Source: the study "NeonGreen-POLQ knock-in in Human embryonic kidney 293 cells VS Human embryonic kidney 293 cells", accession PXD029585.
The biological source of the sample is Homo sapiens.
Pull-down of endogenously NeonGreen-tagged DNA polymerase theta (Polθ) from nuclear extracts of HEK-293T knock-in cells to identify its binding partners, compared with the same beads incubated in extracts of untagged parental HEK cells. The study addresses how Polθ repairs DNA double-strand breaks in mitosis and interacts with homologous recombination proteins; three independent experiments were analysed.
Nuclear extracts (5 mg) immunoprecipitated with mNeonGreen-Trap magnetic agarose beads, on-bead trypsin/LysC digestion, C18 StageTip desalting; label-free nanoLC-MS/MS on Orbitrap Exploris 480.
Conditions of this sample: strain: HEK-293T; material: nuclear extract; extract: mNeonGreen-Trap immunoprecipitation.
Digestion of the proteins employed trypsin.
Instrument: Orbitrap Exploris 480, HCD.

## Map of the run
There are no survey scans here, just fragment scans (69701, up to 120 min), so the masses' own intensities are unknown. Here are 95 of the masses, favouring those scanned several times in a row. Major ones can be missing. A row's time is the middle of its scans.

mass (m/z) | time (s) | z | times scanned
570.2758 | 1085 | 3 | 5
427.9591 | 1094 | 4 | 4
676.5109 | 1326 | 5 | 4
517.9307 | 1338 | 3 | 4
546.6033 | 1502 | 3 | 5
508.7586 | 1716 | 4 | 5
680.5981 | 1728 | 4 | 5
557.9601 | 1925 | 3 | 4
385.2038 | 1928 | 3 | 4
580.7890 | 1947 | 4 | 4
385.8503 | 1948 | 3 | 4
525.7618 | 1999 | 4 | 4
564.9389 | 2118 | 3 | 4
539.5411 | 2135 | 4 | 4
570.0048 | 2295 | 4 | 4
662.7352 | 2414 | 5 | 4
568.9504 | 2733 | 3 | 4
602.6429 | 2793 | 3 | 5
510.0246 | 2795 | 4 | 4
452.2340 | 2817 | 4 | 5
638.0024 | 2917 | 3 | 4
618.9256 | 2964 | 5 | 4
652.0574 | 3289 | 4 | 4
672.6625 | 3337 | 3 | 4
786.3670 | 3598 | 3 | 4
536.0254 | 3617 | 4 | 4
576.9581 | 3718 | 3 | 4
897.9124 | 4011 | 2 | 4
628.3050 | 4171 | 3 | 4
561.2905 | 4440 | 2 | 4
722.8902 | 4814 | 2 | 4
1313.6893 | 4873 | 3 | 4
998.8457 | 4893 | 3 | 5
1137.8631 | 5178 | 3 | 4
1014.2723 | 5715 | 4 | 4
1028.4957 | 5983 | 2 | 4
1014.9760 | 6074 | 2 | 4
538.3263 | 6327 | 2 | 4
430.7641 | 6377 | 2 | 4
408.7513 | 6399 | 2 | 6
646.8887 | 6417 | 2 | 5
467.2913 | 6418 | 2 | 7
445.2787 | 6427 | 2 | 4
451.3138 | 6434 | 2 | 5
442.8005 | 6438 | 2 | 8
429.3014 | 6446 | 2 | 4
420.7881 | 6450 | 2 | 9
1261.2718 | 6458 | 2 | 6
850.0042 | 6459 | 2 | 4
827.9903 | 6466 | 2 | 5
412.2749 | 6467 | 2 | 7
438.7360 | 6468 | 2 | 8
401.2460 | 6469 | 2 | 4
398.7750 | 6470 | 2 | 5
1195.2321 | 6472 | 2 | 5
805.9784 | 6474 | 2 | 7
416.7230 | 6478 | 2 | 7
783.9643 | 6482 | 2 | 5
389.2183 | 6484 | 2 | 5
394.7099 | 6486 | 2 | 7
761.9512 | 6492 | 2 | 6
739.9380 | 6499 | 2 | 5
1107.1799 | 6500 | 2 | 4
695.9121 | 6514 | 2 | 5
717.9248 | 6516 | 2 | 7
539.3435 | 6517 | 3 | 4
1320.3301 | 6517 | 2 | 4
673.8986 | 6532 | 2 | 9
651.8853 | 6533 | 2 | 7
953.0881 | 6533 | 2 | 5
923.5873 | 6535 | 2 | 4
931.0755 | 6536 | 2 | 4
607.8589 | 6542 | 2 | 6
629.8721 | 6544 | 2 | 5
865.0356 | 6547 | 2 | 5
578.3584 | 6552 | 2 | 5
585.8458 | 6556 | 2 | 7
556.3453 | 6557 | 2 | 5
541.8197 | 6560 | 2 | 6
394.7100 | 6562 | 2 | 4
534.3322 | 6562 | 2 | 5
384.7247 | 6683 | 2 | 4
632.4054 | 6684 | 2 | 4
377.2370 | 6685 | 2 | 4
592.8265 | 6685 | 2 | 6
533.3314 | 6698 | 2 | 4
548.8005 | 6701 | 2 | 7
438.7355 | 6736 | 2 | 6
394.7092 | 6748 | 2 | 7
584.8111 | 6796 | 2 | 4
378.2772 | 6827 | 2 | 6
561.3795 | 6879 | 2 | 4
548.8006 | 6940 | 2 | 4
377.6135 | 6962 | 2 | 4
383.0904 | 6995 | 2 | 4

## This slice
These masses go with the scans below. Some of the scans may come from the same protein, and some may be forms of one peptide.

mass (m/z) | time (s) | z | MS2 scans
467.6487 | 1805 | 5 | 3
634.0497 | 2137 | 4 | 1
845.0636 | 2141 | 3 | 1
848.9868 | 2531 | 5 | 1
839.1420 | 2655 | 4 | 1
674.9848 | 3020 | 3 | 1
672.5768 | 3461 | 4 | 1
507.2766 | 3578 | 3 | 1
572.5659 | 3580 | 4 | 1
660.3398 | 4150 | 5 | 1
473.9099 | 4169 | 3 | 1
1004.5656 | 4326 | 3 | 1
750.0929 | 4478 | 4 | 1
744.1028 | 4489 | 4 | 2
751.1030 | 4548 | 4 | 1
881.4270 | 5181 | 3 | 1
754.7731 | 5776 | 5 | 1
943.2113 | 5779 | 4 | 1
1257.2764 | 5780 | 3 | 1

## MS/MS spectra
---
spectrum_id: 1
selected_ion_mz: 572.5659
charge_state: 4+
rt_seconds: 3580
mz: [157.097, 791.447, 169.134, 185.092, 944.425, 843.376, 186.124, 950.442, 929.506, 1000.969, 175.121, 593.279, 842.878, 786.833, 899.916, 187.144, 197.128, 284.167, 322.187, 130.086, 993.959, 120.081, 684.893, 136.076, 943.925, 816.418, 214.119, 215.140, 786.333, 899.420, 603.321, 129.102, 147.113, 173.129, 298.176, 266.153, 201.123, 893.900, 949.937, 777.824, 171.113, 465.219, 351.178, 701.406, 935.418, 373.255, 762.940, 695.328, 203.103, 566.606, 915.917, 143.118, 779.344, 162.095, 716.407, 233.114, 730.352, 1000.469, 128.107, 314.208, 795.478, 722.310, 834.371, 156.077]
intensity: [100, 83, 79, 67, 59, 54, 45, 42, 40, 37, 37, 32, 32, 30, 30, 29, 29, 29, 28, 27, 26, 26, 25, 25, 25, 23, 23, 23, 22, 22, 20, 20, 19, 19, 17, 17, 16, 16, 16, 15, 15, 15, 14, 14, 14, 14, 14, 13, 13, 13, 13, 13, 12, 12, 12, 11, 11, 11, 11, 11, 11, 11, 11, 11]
Putative IDs:
* HGGVNQLGGVFVNGRPLPDVVR - 90%
Source protein: Paired box protein Pax-2 (PAX2, Q02962) (or a close relative)
Assignments: 175.121 [y_1] | 373.255 [y_3] | 795.478 [y_7] | 684.893 [y_12 2+] | 762.940 [y_14 2+] | 791.447 [y_15 2+] | 351.178 [b_4] | 465.219 [b_5] | 233.114 [b_5 2+] | 593.279 [b_6] | 284.167 [y_5-H2O 2+] | 120.081 [Imm-F]

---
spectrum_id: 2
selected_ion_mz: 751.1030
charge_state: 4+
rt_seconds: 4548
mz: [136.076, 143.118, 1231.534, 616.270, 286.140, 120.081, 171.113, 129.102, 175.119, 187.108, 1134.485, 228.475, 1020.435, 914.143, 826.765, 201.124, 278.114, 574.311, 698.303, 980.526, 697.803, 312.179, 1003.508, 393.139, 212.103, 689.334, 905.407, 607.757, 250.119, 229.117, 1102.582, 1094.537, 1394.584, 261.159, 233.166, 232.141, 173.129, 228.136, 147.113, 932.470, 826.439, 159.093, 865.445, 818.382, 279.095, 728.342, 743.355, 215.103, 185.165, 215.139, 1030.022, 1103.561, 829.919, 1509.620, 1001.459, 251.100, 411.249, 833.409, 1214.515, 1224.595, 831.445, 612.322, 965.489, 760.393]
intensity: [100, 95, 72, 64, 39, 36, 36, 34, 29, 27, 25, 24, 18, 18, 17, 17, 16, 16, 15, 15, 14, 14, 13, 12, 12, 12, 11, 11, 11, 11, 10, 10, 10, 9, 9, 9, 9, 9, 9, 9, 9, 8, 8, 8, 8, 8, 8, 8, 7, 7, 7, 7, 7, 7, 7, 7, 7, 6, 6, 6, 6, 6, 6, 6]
Putative IDs:
* GLDVEDVKFVINYDYPNS(fo)SEDYVHR - 80%
* GLDVEDVKFVINYDYPNSS(fo)EDYVHR - 5%
Too few site-determining ions to place the modification firmly.
Source protein: Probable ATP-dependent RNA helicase DDX17 (DDX17, Q92841)
Assignments (first sequence): 175.119 [y_1] | 312.179 [y_2] | 411.249 [y_3] | 574.311 [y_4] | 689.334 [y_5] | 818.382 [y_6] | 905.407 [y_7] | 1020.435 [y_8] | 1134.485 [y_9] | 1231.534 [y_10] | 616.270 [y_10 2+] | 1394.584 [y_11] | 697.803 [y_11 2+] | 1509.620 [y_12] | 171.113 [b_2] | 286.140 [b_3] | 728.342 [b_7] | 1003.508 [b_9] | 1102.582 [b_10] | 1214.515 [y_10-NH3] | 607.757 [y_10-NH3 2+] | 143.118 [a_2] | 187.108 [int(DV-CO)] | 201.124 [int(LD-CO)] | 212.103 [int(PN)] | 215.103 [int(DV)] | 228.136 [int(IN)] | 229.117 [int(LD)] | 250.119 [int(NY-CO)] | 251.100 [int(YD-CO)] | 278.114 [int(NY)] | 279.095 [int(YD)] | 393.139 [int(NYD)] | 120.081 [Imm-F] | 136.076 [Imm-Y] | 698.303 [y_11 2+ iso1]

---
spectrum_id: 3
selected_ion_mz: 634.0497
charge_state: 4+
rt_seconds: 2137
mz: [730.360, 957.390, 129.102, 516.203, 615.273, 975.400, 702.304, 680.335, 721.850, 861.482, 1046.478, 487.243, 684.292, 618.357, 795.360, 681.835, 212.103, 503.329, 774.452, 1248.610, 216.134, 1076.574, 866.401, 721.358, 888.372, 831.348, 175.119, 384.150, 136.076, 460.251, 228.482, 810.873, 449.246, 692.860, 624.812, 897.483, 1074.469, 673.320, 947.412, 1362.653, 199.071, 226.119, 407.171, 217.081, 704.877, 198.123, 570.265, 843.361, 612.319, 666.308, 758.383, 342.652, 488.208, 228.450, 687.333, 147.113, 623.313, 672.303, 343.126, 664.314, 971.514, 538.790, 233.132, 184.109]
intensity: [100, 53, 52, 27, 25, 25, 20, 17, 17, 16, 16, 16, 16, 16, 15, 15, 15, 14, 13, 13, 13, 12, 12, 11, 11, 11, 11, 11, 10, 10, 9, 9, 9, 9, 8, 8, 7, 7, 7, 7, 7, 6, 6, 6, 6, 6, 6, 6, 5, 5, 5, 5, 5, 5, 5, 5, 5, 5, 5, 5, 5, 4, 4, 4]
Putative IDs:
* RDEDVSEGSVPNGDSQSGVDSLRK - 99%
Source protein: a variant or close relative of Paired box protein Pax-2 (PAX2, Q02962)
Assignments: 147.113 [y_1] | 503.329 [y_4] | 618.357 [y_5] | 774.452 [y_7] | 861.482 [y_8] | 1076.574 [y_10] | 538.790 [y_10 2+] | 1248.610 [y_12] | 624.812 [y_12 2+] | 1362.653 [y_13] | 681.835 [y_13 2+] | 730.360 [y_14 2+] | 487.243 [y_14 3+] | 673.320 [y_20 3+] | 516.203 [b_4] | 615.273 [b_5] | 702.304 [b_6] | 831.348 [b_7] | 888.372 [b_8] | 975.400 [b_9] | 488.208 [b_9 2+] | 1074.469 [b_10] | 129.102 [y_1-H2O] | 971.514 [y_9-H2O] | 721.358 [y_14-H2O 2+] | 721.850 [y_14-NH3 2+] | 384.150 [b_3-NH3] | 684.292 [b_6-H2O] | 342.652 [b_6-H2O 2+] | 407.171 [b_7-H2O 2+] | 957.390 [b_9-H2O] | 947.412 [a_9] | 1046.478 [a_10] | 184.109 [int(PN-CO)] | 199.071 [int(SE-H2O)] | 212.103 [int(PN)] | 217.081 [int(SE)]
Likely also present: SKPGAAM(ox)VEM(ox)ADGYAVDR, charge 3, m/z 633.96; its peaks: 175.119 [y_1] | 216.134 [b_2] | 460.251 [y_4] | 623.313 [y_5] | 680.335 [y_6] | 758.383 [b_8] | 795.360 [y_7] | 866.401 [y_8]

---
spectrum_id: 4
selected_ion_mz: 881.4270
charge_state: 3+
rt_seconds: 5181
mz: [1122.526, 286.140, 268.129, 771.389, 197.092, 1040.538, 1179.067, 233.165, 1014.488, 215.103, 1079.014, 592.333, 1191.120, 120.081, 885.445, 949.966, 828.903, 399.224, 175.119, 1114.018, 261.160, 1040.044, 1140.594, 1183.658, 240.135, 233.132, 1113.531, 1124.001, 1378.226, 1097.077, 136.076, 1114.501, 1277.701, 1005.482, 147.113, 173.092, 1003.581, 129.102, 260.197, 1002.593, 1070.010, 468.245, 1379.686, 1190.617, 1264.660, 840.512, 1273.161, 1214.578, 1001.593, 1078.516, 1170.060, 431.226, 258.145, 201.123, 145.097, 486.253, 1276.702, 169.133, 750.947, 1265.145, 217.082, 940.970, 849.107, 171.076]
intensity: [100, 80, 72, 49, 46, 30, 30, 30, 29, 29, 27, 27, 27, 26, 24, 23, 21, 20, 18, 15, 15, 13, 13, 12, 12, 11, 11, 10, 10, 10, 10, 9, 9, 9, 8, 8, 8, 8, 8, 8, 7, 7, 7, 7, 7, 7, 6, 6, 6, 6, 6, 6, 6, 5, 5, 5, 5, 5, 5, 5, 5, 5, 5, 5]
Putative IDs:
* (ac)-ATALSEEELDNEDYYSLLNVRR - 99%
Source protein: DnaJ homolog subfamily C member 11 (DNAJC11, Q9NVH1)
Assignments: 175.119 [y_1] | 1183.658 [y_9] | 592.333 [y_9 2+] | 771.389 [y_12 2+] | 828.903 [y_13 2+] | 885.445 [y_14 2+] | 949.966 [y_15 2+] | 1014.488 [y_16 2+] | 1079.014 [y_17 2+] | 1122.526 [y_18 2+] | 1179.067 [y_19 2+] | 1214.578 [y_20 2+] | 215.103 [b_2] | 286.140 [b_3] | 399.224 [b_4] | 486.253 [b_5] | 840.512 [y_7-NH3] | 1002.593 [y_8-H2O] | 1005.482 [y_16-H2O 2+] | 1070.010 [y_17-H2O 2+] | 1114.018 [y_18-NH3 2+] | 1170.060 [y_19-H2O 2+] | 197.092 [b_2-H2O] | 268.129 [b_3-H2O] | 468.245 [b_5-H2O] | 258.145 [a_3] | 145.097 [int(TA-CO)] | 173.092 [int(TA)] | 201.123 [int(LS)] | 217.082 [int(SE)] | 136.076 [Imm-Y]

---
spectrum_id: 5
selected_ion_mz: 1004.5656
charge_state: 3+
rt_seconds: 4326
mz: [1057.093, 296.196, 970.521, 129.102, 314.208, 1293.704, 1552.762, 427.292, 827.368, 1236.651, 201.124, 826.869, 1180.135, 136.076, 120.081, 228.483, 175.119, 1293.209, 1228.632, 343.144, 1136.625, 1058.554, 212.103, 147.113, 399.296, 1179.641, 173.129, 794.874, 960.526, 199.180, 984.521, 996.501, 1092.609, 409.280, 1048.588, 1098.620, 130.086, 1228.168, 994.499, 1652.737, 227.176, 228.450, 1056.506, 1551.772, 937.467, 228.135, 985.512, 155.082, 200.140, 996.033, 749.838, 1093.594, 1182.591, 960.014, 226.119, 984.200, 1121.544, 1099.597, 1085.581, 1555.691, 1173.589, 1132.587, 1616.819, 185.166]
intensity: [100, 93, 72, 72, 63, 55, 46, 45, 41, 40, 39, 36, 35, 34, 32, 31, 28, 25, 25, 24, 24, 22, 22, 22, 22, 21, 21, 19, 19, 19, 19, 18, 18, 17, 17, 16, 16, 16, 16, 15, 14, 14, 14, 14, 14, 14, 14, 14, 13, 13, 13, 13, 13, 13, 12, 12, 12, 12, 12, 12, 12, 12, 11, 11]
Putative IDs:
* ISIIINSSAPPHTILNELKPEQVEQLK - 90%
Source protein: Nuclear RNA export factor 1 (NXF1, Q9UBU9)
Assignments: 147.113 [y_1] | 970.521 [y_8] | 1098.620 [y_9] | 1057.093 [y_18 2+] | 1092.609 [y_19 2+] | 1179.641 [y_21 2+] | 1236.651 [y_22 2+] | 1293.209 [y_23 2+] | 201.124 [b_2] | 314.208 [b_3] | 427.292 [b_4] | 129.102 [y_1-H2O] | 130.086 [y_1-NH3] | 1048.588 [y_18-NH3 2+] | 1228.168 [y_22-NH3 2+] | 296.196 [b_3-H2O] | 409.280 [b_4-H2O] | 173.129 [a_2] | 399.296 [a_4] | 1180.135 [y_21 2+ iso1] | 1293.704 [y_23 2+ iso1]

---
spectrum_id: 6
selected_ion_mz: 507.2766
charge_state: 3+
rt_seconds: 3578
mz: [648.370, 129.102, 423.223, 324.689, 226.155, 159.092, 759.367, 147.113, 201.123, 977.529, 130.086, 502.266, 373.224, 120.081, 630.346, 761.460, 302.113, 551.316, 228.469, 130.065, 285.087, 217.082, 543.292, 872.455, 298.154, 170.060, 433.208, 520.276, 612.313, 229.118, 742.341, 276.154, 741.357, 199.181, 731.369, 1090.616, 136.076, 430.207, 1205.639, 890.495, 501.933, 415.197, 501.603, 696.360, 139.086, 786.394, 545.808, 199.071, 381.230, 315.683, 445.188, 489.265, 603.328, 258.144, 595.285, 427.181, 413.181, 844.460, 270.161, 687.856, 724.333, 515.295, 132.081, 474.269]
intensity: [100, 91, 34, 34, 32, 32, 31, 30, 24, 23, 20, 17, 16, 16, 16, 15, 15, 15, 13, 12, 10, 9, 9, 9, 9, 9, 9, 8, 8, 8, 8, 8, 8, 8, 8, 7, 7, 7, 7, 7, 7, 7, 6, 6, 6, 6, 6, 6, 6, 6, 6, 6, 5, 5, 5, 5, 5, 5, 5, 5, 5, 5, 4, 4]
Putative IDs:
* KWDLSELPKFEK - 99%
Source protein: Probable ATP-dependent RNA helicase DDX17 (DDX17, Q92841)
Assignments: 147.113 [y_1] | 276.154 [y_2] | 423.223 [y_3] | 551.316 [y_4] | 648.370 [y_5] | 324.689 [y_5 2+] | 761.460 [y_6] | 381.230 [y_6 2+] | 890.495 [y_7] | 977.529 [y_8] | 489.265 [y_8 2+] | 1090.616 [y_9] | 545.808 [y_9 2+] | 1205.639 [y_10] | 603.328 [y_10 2+] | 696.360 [y_11 2+] | 430.207 [b_3] | 543.292 [b_4] | 759.367 [b_6] | 872.455 [b_7] | 129.102 [y_1-H2O] | 130.086 [y_1-NH3] | 258.144 [y_2-H2O] | 315.683 [y_5-H2O 2+] | 687.856 [y_11-NH3 2+] | 298.154 [b_2-NH3] | 413.181 [b_3-NH3] | 612.313 [b_5-H2O] | 741.357 [b_6-H2O] | 742.341 [b_6-NH3] | 515.295 [a_4] | 731.369 [a_6] | 844.460 [a_7] | 501.603 [p-NH3 3+] | 199.071 [int(SE-H2O)] | 201.123 [int(LS)] | 217.082 [int(SE)] | 226.155 [int(PK)] | 229.118 [int(DL)] | 302.113 [int(WD)] | 373.224 [int(PKF)] | 415.197 [int(WDL)] | 502.266 [int(PKFE)] | 120.081 [Imm-F] | 159.092 [Imm-W] | 501.933 [p-NH3 3+ iso1]

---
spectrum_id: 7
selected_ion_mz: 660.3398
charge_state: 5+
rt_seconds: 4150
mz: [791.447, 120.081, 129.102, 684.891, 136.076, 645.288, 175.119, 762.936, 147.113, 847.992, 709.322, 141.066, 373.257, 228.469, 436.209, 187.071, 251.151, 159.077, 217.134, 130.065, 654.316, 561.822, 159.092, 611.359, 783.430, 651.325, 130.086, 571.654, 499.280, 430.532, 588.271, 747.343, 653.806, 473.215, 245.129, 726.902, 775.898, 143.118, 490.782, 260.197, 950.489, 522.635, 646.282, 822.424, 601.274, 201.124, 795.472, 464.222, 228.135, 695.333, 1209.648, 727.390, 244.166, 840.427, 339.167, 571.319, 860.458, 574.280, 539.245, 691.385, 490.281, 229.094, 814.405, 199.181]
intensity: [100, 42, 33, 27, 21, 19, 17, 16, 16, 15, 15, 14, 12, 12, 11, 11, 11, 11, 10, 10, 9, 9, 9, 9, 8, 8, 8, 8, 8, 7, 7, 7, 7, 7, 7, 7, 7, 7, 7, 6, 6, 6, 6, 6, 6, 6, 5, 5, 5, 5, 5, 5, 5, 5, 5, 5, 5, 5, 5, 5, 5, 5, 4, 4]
Against scan 1, the neutral mass is about 1010.43 Da heavier. Recurring here: scan 1's y_1, y_3, y_7, y_12 2+, y_14 2+ and y_15 2+.
Putative IDs:
* ADPFSAMHPGHGGVNQLGGVFVNGRPLPDVVR - 90%
Source protein: Paired box protein Pax-2 (PAX2, Q02962)
Assignments: 175.119 [y_1] | 373.257 [y_3] | 795.472 [y_7] | 561.822 [y_10 2+] | 611.359 [y_11 2+] | 684.891 [y_12 2+] | 762.936 [y_14 2+] | 791.447 [y_15 2+] | 847.992 [y_16 2+] | 187.071 [b_2] | 159.077 [a_2] | 228.135 [int(LGG)] | 120.081 [Imm-F]

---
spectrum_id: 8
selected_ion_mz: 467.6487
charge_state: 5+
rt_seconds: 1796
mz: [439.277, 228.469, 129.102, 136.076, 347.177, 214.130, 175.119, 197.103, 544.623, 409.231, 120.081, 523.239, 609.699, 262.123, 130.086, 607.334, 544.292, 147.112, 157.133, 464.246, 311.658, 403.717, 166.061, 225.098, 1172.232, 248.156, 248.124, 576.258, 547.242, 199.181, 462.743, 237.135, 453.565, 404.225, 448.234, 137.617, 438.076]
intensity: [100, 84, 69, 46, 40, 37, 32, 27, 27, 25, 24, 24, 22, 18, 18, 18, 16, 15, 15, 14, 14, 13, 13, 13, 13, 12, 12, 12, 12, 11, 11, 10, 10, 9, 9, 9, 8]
Putative IDs:
* RGGDHVALQPLRSEGGPPTPHR - 90%
Source protein: Palmitoyltransferase ZDHHC8 (ZDHHC8, Q9ULC8)
Assignments: 175.119 [y_1] | 409.231 [y_3] | 607.334 [y_5] | 214.130 [b_2] | 523.239 [b_5] | 262.123 [b_5 2+] | 311.658 [b_6 2+] | 347.177 [b_7 2+] | 403.717 [b_8 2+] | 544.292 [b_16 3+] | 197.103 [b_2-NH3] | 464.246 [p-NH3 5+] | 544.623 [b_16 3+ iso1]

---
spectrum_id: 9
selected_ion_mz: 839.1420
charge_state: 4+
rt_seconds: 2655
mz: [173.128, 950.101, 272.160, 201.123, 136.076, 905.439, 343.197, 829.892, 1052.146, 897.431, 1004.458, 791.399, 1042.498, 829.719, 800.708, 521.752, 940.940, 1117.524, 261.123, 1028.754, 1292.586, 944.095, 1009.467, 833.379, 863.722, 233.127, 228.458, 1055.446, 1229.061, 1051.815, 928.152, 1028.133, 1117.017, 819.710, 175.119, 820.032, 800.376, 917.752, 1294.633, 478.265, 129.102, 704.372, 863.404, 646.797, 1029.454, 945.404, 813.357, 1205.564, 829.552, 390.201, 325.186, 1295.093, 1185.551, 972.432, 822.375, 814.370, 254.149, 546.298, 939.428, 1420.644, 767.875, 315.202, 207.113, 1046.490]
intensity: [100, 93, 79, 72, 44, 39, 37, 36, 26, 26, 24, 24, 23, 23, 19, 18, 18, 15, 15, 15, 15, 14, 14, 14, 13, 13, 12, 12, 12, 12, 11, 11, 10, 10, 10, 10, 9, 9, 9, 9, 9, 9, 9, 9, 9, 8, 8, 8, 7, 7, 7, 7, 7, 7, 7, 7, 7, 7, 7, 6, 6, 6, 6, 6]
Putative IDs:
* SLAAYPYMSHSQHSPYLQSYHNSSAAAQTR - 99%
Source protein: Isoform 2 of Homeobox protein DLX-6 (DLX6, P56179-2)
Assignments: 175.119 [y_1] | 546.298 [y_5] | 704.372 [y_7] | 791.399 [y_8] | 905.439 [y_9] | 1042.498 [y_10] | 521.752 [y_10 2+] | 1205.564 [y_11] | 1292.586 [y_12] | 646.797 [y_12 2+] | 1420.644 [y_13] | 940.940 [y_17 2+] | 1009.467 [y_18 2+] | 1117.017 [y_20 2+] | 1185.551 [y_21 2+] | 1229.061 [y_22 2+] | 819.710 [y_22 3+] | 863.404 [y_23 3+] | 917.752 [y_24 3+] | 950.101 [y_25 3+] | 1004.458 [y_26 3+] | 1028.133 [y_27 3+] | 1051.815 [y_28 3+] | 201.123 [b_2] | 272.160 [b_3] | 343.197 [b_4] | 897.431 [b_8] | 254.149 [b_3-H2O] | 325.186 [b_4-H2O] | 173.128 [a_2] | 315.202 [a_4] | 233.127 [int(YP-CO)] | 261.123 [int(YP)] | 136.076 [Imm-Y] | 1052.146 [y_28 3+ iso1] | 1117.524 [y_20 2+ iso1]

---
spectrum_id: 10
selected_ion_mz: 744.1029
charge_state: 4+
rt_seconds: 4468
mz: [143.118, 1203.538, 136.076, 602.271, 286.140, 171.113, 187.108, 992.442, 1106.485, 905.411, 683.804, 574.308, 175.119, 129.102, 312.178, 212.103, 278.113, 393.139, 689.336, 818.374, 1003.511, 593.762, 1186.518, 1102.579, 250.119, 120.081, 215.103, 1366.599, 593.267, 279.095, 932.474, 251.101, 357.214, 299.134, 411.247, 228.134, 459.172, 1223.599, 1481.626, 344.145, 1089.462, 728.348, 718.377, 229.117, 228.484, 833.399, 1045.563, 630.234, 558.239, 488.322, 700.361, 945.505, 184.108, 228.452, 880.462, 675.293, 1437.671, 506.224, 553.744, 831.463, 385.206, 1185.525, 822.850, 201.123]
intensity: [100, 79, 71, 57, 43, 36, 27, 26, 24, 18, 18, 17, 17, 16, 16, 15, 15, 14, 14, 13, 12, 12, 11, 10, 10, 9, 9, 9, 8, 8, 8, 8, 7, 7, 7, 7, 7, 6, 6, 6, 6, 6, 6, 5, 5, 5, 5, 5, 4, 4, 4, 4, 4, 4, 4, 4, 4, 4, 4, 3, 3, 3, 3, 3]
Putative IDs:
* GLDVEDVKFVINYDYPNSSEDYVHR - 99%
Source protein: Probable ATP-dependent RNA helicase DDX17 (DDX17, Q92841)
Assignments: 175.119 [y_1] | 312.178 [y_2] | 411.247 [y_3] | 574.308 [y_4] | 689.336 [y_5] | 818.374 [y_6] | 905.411 [y_7] | 992.442 [y_8] | 1106.485 [y_9] | 553.744 [y_9 2+] | 1203.538 [y_10] | 602.271 [y_10 2+] | 1366.599 [y_11] | 683.804 [y_11 2+] | 1481.626 [y_12] | 822.850 [y_13 2+] | 171.113 [b_2] | 286.140 [b_3] | 385.206 [b_4] | 728.348 [b_7] | 1003.511 [b_9] | 1102.579 [b_10] | 1089.462 [y_9-NH3] | 1185.525 [y_10-H2O] | 1186.518 [y_10-NH3] | 593.267 [y_10-H2O 2+] | 593.762 [y_10-NH3 2+] | 675.293 [y_11-NH3 2+] | 143.118 [a_2] | 357.214 [a_4] | 184.108 [int(PN-CO)] | 187.108 [int(DV-CO)] | 201.123 [int(LD-CO)] | 212.103 [int(PN)] | 215.103 [int(DV)] | 228.134 [int(IN)] | 229.117 [int(LD)] | 250.119 [int(NY-CO)] | 278.113 [int(NY)] | 299.134 [int(PNS)] | 344.145 [int(DVE)] | 393.139 [int(NYD)] | 459.172 [int(DVED)] | 488.322 [int(KFVI)] | 506.224 [int(INYD)] | 630.234 [int(PNSSED)] | 120.081 [Imm-F] | 136.076 [Imm-Y]

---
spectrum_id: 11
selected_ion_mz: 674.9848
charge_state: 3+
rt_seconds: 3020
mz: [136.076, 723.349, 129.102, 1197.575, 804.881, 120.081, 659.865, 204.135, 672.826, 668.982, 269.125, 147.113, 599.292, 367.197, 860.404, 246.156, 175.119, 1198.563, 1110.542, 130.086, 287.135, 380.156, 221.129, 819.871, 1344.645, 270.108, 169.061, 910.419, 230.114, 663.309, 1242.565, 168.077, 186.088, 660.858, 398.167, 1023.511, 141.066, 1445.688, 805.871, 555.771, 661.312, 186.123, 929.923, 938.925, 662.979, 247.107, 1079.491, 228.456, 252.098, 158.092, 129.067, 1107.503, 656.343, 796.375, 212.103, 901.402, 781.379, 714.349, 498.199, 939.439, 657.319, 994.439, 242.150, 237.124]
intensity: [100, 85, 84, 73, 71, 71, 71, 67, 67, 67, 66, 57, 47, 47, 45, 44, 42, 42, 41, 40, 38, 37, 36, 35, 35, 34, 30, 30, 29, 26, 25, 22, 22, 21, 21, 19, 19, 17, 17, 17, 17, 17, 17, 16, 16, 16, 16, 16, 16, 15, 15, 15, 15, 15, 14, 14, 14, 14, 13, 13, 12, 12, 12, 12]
Putative IDs:
* QGTQYTFSSIEREEYGK - 99%
Source protein: FACT complex subunit SSRP1 (SSRP1, Q08945)
Assignments: 147.113 [y_1] | 204.135 [y_2] | 367.197 [y_3] | 781.379 [y_6] | 910.419 [y_7] | 1023.511 [y_8] | 1110.542 [y_9] | 555.771 [y_9 2+] | 1197.575 [y_10] | 599.292 [y_10 2+] | 1344.645 [y_11] | 672.826 [y_11 2+] | 1445.688 [y_12] | 723.349 [y_12 2+] | 804.881 [y_13 2+] | 186.088 [b_2] | 287.135 [b_3] | 1242.565 [b_11] | 938.925 [b_16 2+] | 129.102 [y_1-H2O] | 130.086 [y_1-NH3] | 186.123 [y_2-H2O] | 714.349 [y_12-H2O 2+] | 796.375 [y_13-NH3 2+] | 860.404 [y_14-NH3 2+] | 939.439 [y_16-NH3 2+] | 168.077 [b_2-H2O] | 169.061 [b_2-NH3] | 269.125 [b_3-H2O] | 270.108 [b_3-NH3] | 398.167 [b_4-NH3] | 819.871 [b_14-H2O 2+] | 901.402 [b_15-H2O 2+] | 929.923 [b_16-H2O 2+] | 158.092 [a_2] | 668.982 [p-H2O 3+] | 212.103 [int(TQ-H2O)] | 230.114 [int(TQ)] | 120.081 [Imm-F] | 136.076 [Imm-Y]

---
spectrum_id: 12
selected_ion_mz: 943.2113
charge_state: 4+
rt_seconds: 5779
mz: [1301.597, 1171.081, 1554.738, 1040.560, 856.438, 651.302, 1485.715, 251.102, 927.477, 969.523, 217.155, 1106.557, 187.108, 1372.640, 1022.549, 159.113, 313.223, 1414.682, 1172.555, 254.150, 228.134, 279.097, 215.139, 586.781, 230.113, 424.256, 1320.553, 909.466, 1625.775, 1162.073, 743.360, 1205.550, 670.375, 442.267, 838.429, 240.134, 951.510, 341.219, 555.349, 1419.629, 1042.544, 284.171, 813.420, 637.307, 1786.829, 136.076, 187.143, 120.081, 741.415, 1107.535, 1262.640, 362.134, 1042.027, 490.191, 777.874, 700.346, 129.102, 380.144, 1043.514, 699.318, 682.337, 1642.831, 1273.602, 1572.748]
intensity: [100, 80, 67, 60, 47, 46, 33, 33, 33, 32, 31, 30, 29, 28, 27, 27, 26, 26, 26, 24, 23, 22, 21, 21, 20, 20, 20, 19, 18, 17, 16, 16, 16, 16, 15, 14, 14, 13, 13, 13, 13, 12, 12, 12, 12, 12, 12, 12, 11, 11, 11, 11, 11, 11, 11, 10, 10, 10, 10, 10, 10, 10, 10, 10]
Putative IDs:
* DYTQINVGNLELSANHNILQIVDVCMESEKDHK - 90%
Source protein: Probable ATP-dependent RNA helicase DDX17 (DDX17, Q92841)
Assignments: 284.171 [y_2] | 743.360 [y_6] | 1205.550 [y_10] | 1320.553 [y_11] | 1419.629 [y_12] | 1162.073 [y_20 2+] | 279.097 [b_2] | 380.144 [b_3] | 129.102 [y_1-H2O] | 362.134 [b_3-H2O] | 490.191 [b_4-H2O] | 251.102 [a_2] | 136.076 [Imm-Y]

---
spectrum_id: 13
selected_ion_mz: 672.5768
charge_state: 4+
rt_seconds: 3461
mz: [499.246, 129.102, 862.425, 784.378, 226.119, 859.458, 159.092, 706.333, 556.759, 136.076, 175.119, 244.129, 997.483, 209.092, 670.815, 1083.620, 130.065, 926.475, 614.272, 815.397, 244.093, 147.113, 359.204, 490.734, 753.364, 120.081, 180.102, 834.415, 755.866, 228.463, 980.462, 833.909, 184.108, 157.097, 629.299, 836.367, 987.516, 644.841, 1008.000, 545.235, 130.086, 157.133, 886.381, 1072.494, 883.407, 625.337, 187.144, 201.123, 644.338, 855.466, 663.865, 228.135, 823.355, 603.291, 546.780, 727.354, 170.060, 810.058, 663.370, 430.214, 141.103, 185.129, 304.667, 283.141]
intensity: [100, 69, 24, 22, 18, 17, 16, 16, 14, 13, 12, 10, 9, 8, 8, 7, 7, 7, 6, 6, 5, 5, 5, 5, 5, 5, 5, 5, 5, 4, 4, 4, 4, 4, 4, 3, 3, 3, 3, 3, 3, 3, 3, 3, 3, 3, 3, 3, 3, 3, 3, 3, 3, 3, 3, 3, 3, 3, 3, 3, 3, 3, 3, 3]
Putative IDs:
* AETLEFNDVYQEVKGSM(ox)NDGRLR - 60%
* something else - 40%
Source protein: FACT complex subunit SSRP1 (SSRP1, Q08945), if the peptide is right
Assignments: 175.119 [y_1] | 753.364 [y_13 2+] | 1072.494 [y_18 2+] | 833.909 [b_14 2+] | 862.425 [b_15 2+] | 430.214 [y_7-H2O 2+] | 120.081 [Imm-F] | 136.076 [Imm-Y] | 834.415 [b_14 2+ iso1]

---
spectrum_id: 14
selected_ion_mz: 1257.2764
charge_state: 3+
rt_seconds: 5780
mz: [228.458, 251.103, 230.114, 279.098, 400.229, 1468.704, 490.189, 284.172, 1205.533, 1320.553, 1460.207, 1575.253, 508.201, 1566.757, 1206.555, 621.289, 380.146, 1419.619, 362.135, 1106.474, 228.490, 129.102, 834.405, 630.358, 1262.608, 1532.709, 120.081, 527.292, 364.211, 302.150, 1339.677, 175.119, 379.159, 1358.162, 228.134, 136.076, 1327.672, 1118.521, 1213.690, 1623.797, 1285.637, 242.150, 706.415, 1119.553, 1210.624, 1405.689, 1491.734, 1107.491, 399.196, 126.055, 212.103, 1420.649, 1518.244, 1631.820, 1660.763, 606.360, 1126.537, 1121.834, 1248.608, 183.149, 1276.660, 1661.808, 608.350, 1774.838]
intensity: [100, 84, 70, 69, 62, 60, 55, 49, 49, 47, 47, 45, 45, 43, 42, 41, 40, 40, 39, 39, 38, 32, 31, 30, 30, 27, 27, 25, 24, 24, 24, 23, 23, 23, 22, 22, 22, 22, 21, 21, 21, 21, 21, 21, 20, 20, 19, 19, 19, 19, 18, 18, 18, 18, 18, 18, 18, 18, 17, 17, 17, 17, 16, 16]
Same neutral mass as scan 12, at another charge and at about the same time. The peaks in common include that scan's b_2, b_3, y_2, y_10, y_11 and y_12.
Putative IDs:
* DYTQINVGNLELSANHNILQIVDVCMESEKDHK - 99%
Source protein: Probable ATP-dependent RNA helicase DDX17 (DDX17, Q92841)
Assignments: 284.172 [y_2] | 399.196 [y_3] | 527.292 [y_4] | 1106.474 [y_9] | 1205.533 [y_10] | 1320.553 [y_11] | 1419.619 [y_12] | 1532.709 [y_13] | 1660.763 [y_14] | 1126.537 [y_19 2+] | 1468.704 [y_26 2+] | 1518.244 [y_27 2+] | 1575.253 [y_28 2+] | 1631.820 [y_29 2+] | 279.098 [b_2] | 380.146 [b_3] | 508.201 [b_4] | 621.289 [b_5] | 834.405 [b_7] | 1119.553 [b_20 2+] | 129.102 [y_1-H2O] | 1460.207 [y_26-NH3 2+] | 1566.757 [y_28-NH3 2+] | 362.135 [b_3-H2O] | 490.189 [b_4-H2O] | 251.103 [a_2] | 212.103 [int(TQ-H2O)] | 228.134 [int(IN)] | 230.114 [int(TQ)] | 242.150 [int(QI)] | 136.076 [Imm-Y]

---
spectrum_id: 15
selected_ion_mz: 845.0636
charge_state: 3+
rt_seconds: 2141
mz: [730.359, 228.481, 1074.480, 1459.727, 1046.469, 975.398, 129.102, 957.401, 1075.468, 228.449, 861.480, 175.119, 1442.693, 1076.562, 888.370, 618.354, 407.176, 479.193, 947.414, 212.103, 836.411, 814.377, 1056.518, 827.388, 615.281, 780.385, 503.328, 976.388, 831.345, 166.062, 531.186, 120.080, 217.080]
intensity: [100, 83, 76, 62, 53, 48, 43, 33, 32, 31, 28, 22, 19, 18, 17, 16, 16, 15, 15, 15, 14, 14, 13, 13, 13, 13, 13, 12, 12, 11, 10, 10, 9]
The same neutral mass as scan 3, in a different charge state and at about the same time. Recurring here: scan 3's b_8, b_9, b_10, y_4, y_5, y_8, y_10 and y_14 2+.
Putative IDs:
* RDEDVSEGSVPNGDSQSGVDSLRK - 90%
Source protein: a variant or close relative of Paired box protein Pax-2 (PAX2, Q02962)
Assignments: 503.328 [y_4] | 618.354 [y_5] | 861.480 [y_8] | 1076.562 [y_10] | 1459.727 [y_14] | 730.359 [y_14 2+] | 615.281 [b_5] | 831.345 [b_7] | 888.370 [b_8] | 975.398 [b_9] | 1074.480 [b_10] | 129.102 [y_1-H2O] | 1442.693 [y_14-NH3] | 407.176 [b_7-H2O 2+] | 957.401 [b_9-H2O] | 479.193 [b_9-H2O 2+] | 1046.469 [a_10] | 212.103 [int(PN)] | 217.080 [int(SE)]

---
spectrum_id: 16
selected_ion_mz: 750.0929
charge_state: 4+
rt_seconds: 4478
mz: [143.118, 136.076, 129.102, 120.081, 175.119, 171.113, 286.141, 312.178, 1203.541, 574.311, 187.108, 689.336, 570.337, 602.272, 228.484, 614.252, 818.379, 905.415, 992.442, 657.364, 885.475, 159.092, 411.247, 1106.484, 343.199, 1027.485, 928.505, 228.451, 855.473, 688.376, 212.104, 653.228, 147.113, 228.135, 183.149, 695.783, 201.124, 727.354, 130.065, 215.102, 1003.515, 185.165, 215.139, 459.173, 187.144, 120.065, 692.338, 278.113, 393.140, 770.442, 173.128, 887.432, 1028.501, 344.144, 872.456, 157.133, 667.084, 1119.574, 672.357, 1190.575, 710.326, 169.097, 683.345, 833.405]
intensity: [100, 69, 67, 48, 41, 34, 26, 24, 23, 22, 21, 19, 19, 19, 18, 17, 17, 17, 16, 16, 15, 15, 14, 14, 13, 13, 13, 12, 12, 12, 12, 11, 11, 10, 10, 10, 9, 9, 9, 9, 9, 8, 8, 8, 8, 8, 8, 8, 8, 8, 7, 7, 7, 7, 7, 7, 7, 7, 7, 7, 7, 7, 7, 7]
Compared with scan 10, this peptide measures about 23.96 Da heavier. The peaks in common include scan 10's y_4, y_5, y_6, y_7, y_8, y_9, y_10 and y_10 2+.
Putative IDs:
* GLDVEDVKFVINYDYPNSSEDYVHR with an aluminium ion in place of three protons (+23.958 Da); the site is not settled - 90%
Source protein: Probable ATP-dependent RNA helicase DDX17 (DDX17, Q92841)
Assignments: 175.119 [y_1] | 312.178 [y_2] | 411.247 [y_3] | 574.311 [y_4] | 689.336 [y_5] | 818.379 [y_6] | 905.415 [y_7] | 992.442 [y_8] | 1106.484 [y_9] | 1203.541 [y_10] | 602.272 [y_10 2+] | 171.113 [b_2] | 286.141 [b_3] | 653.228 [b_6] | 143.118 [a_2] | 187.108 [int(DV-CO)] | 212.104 [int(PN)] | 215.102 [int(DV)] | 228.135 [int(IN)] | 278.113 [int(NY)] | 343.199 [int(DVK)] | 393.140 [int(NYD)] | 120.081 [Imm-F] | 136.076 [Imm-Y]

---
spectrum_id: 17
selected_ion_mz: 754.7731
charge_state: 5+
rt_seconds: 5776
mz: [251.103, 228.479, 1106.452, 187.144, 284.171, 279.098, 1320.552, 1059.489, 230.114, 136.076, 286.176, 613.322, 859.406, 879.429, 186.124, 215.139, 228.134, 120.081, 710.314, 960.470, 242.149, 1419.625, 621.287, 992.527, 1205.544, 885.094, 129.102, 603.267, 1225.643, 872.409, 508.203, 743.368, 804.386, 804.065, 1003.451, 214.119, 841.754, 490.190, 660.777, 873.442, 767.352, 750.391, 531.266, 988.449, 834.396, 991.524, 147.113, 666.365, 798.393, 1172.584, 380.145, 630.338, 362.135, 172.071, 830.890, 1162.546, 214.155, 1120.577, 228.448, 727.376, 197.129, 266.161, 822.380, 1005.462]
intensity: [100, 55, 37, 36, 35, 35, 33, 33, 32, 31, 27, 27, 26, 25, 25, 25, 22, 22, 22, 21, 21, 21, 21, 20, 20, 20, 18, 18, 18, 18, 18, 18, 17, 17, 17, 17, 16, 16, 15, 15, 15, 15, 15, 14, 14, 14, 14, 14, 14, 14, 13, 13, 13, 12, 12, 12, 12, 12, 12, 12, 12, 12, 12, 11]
Same neutral mass as scan 12, in a different charge state and at about the same time. The peaks in common include that scan's b_2, b_3, y_2, y_6, y_11 and y_12.
Putative IDs:
* DYTQINVGNLELSANHNILQIVDVCMESEKDHK - 90%
Source protein: Probable ATP-dependent RNA helicase DDX17 (DDX17, Q92841)
Assignments: 147.113 [y_1] | 284.171 [y_2] | 743.368 [y_6] | 872.409 [y_7] | 1003.451 [y_8] | 1106.452 [y_9] | 603.267 [y_10 2+] | 1320.552 [y_11] | 660.777 [y_11 2+] | 1419.625 [y_12] | 710.314 [y_12 2+] | 830.890 [y_14 2+] | 841.754 [y_22 3+] | 960.470 [y_25 3+] | 279.098 [b_2] | 380.145 [b_3] | 508.203 [b_4] | 621.287 [b_5] | 834.396 [b_7] | 1005.462 [b_9] | 1225.643 [b_22 2+] | 129.102 [y_1-H2O] | 266.161 [y_2-H2O] | 822.380 [y_14-NH3 2+] | 362.135 [b_3-H2O] | 490.190 [b_4-H2O] | 251.103 [a_2] | 172.071 [int(GN)] | 186.124 [int(NV-CO)] | 214.119 [int(NV)] | 214.155 [int(QI-CO)] | 228.134 [int(IN)] | 230.114 [int(TQ)] | 242.149 [int(QI)] | 136.076 [Imm-Y]

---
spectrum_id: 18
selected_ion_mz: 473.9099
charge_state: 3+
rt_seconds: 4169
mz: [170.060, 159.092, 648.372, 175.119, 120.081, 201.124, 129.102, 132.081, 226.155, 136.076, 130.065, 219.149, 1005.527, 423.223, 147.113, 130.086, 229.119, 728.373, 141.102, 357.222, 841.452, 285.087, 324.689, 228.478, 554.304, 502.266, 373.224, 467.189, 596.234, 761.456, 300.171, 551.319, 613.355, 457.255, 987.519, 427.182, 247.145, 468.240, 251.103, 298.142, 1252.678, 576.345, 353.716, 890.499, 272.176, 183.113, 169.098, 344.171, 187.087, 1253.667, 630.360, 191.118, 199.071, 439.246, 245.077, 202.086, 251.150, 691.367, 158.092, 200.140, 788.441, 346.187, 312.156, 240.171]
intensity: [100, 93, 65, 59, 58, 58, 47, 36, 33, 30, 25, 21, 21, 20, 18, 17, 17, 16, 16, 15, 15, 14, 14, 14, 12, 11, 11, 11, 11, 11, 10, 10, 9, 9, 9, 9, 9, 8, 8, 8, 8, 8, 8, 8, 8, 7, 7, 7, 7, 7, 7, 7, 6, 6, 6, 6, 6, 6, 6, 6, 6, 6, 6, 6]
Compared with scan 6, this peptide measures about 100.10 Da lighter. The peaks in common include scan 6's y_1, y_3, y_4, y_5, y_5 2+, y_6 and y_7.
Putative IDs:
* WDLS(fo)ELPKFEK - 90%
Source protein: Probable ATP-dependent RNA helicase DDX17 (DDX17, Q92841)
Assignments: 147.113 [y_1] | 423.223 [y_3] | 551.319 [y_4] | 648.372 [y_5] | 324.689 [y_5 2+] | 761.456 [y_6] | 890.499 [y_7] | 1005.527 [y_8] | 129.102 [y_1-H2O] | 130.086 [y_1-NH3] | 630.360 [y_5-H2O] | 987.519 [y_8-H2O] | 468.240 [p-NH3 3+] | 373.224 [int(PKF)] | 502.266 [int(PKFE)] | 120.081 [Imm-F] | 159.092 [Imm-W]

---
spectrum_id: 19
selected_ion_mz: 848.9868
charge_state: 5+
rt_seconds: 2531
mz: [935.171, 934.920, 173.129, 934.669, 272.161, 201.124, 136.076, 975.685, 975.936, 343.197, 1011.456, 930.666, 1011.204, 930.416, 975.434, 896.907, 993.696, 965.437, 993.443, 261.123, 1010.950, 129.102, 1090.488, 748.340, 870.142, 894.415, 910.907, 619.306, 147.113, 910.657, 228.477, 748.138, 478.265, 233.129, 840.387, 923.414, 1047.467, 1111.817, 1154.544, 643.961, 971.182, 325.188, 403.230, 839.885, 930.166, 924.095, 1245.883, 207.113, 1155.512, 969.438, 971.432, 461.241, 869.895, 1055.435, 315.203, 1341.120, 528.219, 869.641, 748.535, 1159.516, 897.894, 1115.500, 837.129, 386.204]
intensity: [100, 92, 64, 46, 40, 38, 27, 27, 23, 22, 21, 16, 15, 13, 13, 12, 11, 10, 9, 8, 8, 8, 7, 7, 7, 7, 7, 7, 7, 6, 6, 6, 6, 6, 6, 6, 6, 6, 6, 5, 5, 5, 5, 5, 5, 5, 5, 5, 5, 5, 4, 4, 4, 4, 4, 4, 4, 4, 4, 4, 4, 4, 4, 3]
Against scan 9, this peptide measures about 887.36 Da heavier. Shared peaks include scan 9's b_2, b_3 and b_4. Moved by the same mass, divided by the ion's charge: that scan's y_10 2+ to 965.437 (y_18 2+ here), y_12 2+ to 1090.488 (y_20 2+ here), y_22 3+ to 1115.500 (y_30 3+ here), y_25 3+ to 1245.883 (y_33 3+ here).
Putative IDs:
* SLAAYPYMSHSQHSPYLQSYHNSSAAAQTRGDDTDQQK - 90%
Source protein: Isoform 2 of Homeobox protein DLX-6 (DLX6, P56179-2)
Assignments: 147.113 [y_1] | 403.230 [y_3] | 619.306 [y_5] | 839.885 [y_16 2+] | 896.907 [y_17 2+] | 965.437 [y_18 2+] | 643.961 [y_18 3+] | 1090.488 [y_20 2+] | 1341.120 [y_24 2+] | 894.415 [y_24 3+] | 923.414 [y_25 3+] | 1115.500 [y_30 3+] | 1245.883 [y_33 3+] | 201.124 [b_2] | 272.161 [b_3] | 343.197 [b_4] | 910.907 [b_16 2+] | 129.102 [y_1-H2O] | 386.204 [y_3-NH3] | 325.188 [b_4-H2O] | 173.129 [a_2] | 315.203 [a_4] | 461.241 [int(SPYL)] | 136.076 [Imm-Y] | 840.387 [y_16 2+ iso1]

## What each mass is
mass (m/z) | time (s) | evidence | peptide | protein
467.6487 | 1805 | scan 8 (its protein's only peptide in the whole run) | RGGDHVALQPLRSEGGPPTPHR | ZDHHC8 (rests on one peptide)
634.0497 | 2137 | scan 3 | RDEDVSEGSVPNGDSQSGVDSLRK | a variant or close relative of PAX2
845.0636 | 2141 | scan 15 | RDEDVSEGSVPNGDSQSGVDSLRK | a variant or close relative of PAX2
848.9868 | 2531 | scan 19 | SLAAYPYMSHSQHSPYLQSYHNSSAAAQTRGDDTDQQK | DLX6
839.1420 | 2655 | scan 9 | SLAAYPYMSHSQHSPYLQSYHNSSAAAQTR | DLX6
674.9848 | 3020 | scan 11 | QGTQYTFSSIEREEYGK | SSRP1
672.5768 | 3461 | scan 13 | AETLEFNDVYQEVKGSM(ox)NDGRLR (uncertain) | SSRP1, if the peptide is right
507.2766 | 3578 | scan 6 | KWDLSELPKFEK | DDX17
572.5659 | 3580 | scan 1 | HGGVNQLGGVFVNGRPLPDVVR | PAX2 (or a close relative)
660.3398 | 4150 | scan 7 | ADPFSAMHPGHGGVNQLGGVFVNGRPLPDVVR | PAX2
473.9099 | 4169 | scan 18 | WDLS(fo)ELPKFEK | DDX17
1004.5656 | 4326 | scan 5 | ISIIINSSAPPHTILNELKPEQVEQLK | NXF1
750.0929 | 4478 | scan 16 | GLDVEDVKFVINYDYPNSSEDYVHR, carrying an aluminium ion in place of three protons (+23.958 Da) at an undetermined site | DDX17
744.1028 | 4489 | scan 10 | GLDVEDVKFVINYDYPNSSEDYVHR | DDX17
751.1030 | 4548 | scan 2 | GLDVEDVKFVINYDYPNS(fo)SEDYVHR (site uncertain) | DDX17
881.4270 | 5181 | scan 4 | (ac)-ATALSEEELDNEDYYSLLNVRR | DNAJC11
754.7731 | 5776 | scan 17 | DYTQINVGNLELSANHNILQIVDVCMESEKDHK | DDX17
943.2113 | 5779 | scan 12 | DYTQINVGNLELSANHNILQIVDVCMESEKDHK | DDX17
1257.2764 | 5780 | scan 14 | DYTQINVGNLELSANHNILQIVDVCMESEKDHK | DDX17

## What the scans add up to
- Scans 1, 3, 7 and 15: 3 peptides of Paired box protein Pax-2 (PAX2, Q02962) or of its close relatives.
- Scans 2, 6, 10, 12, 14, 16, 17 and 18: 4 peptides of Probable ATP-dependent RNA helicase DDX17 (DDX17, Q92841). These scans cover residues 121-132, 373-405 and 481-505 of its 729 residues.
- Scans 9 and 19: 2 peptides of Isoform 2 of Homeobox protein DLX-6 (DLX6, P56179-2). These scans cover residues 84-121 of its 265 residues.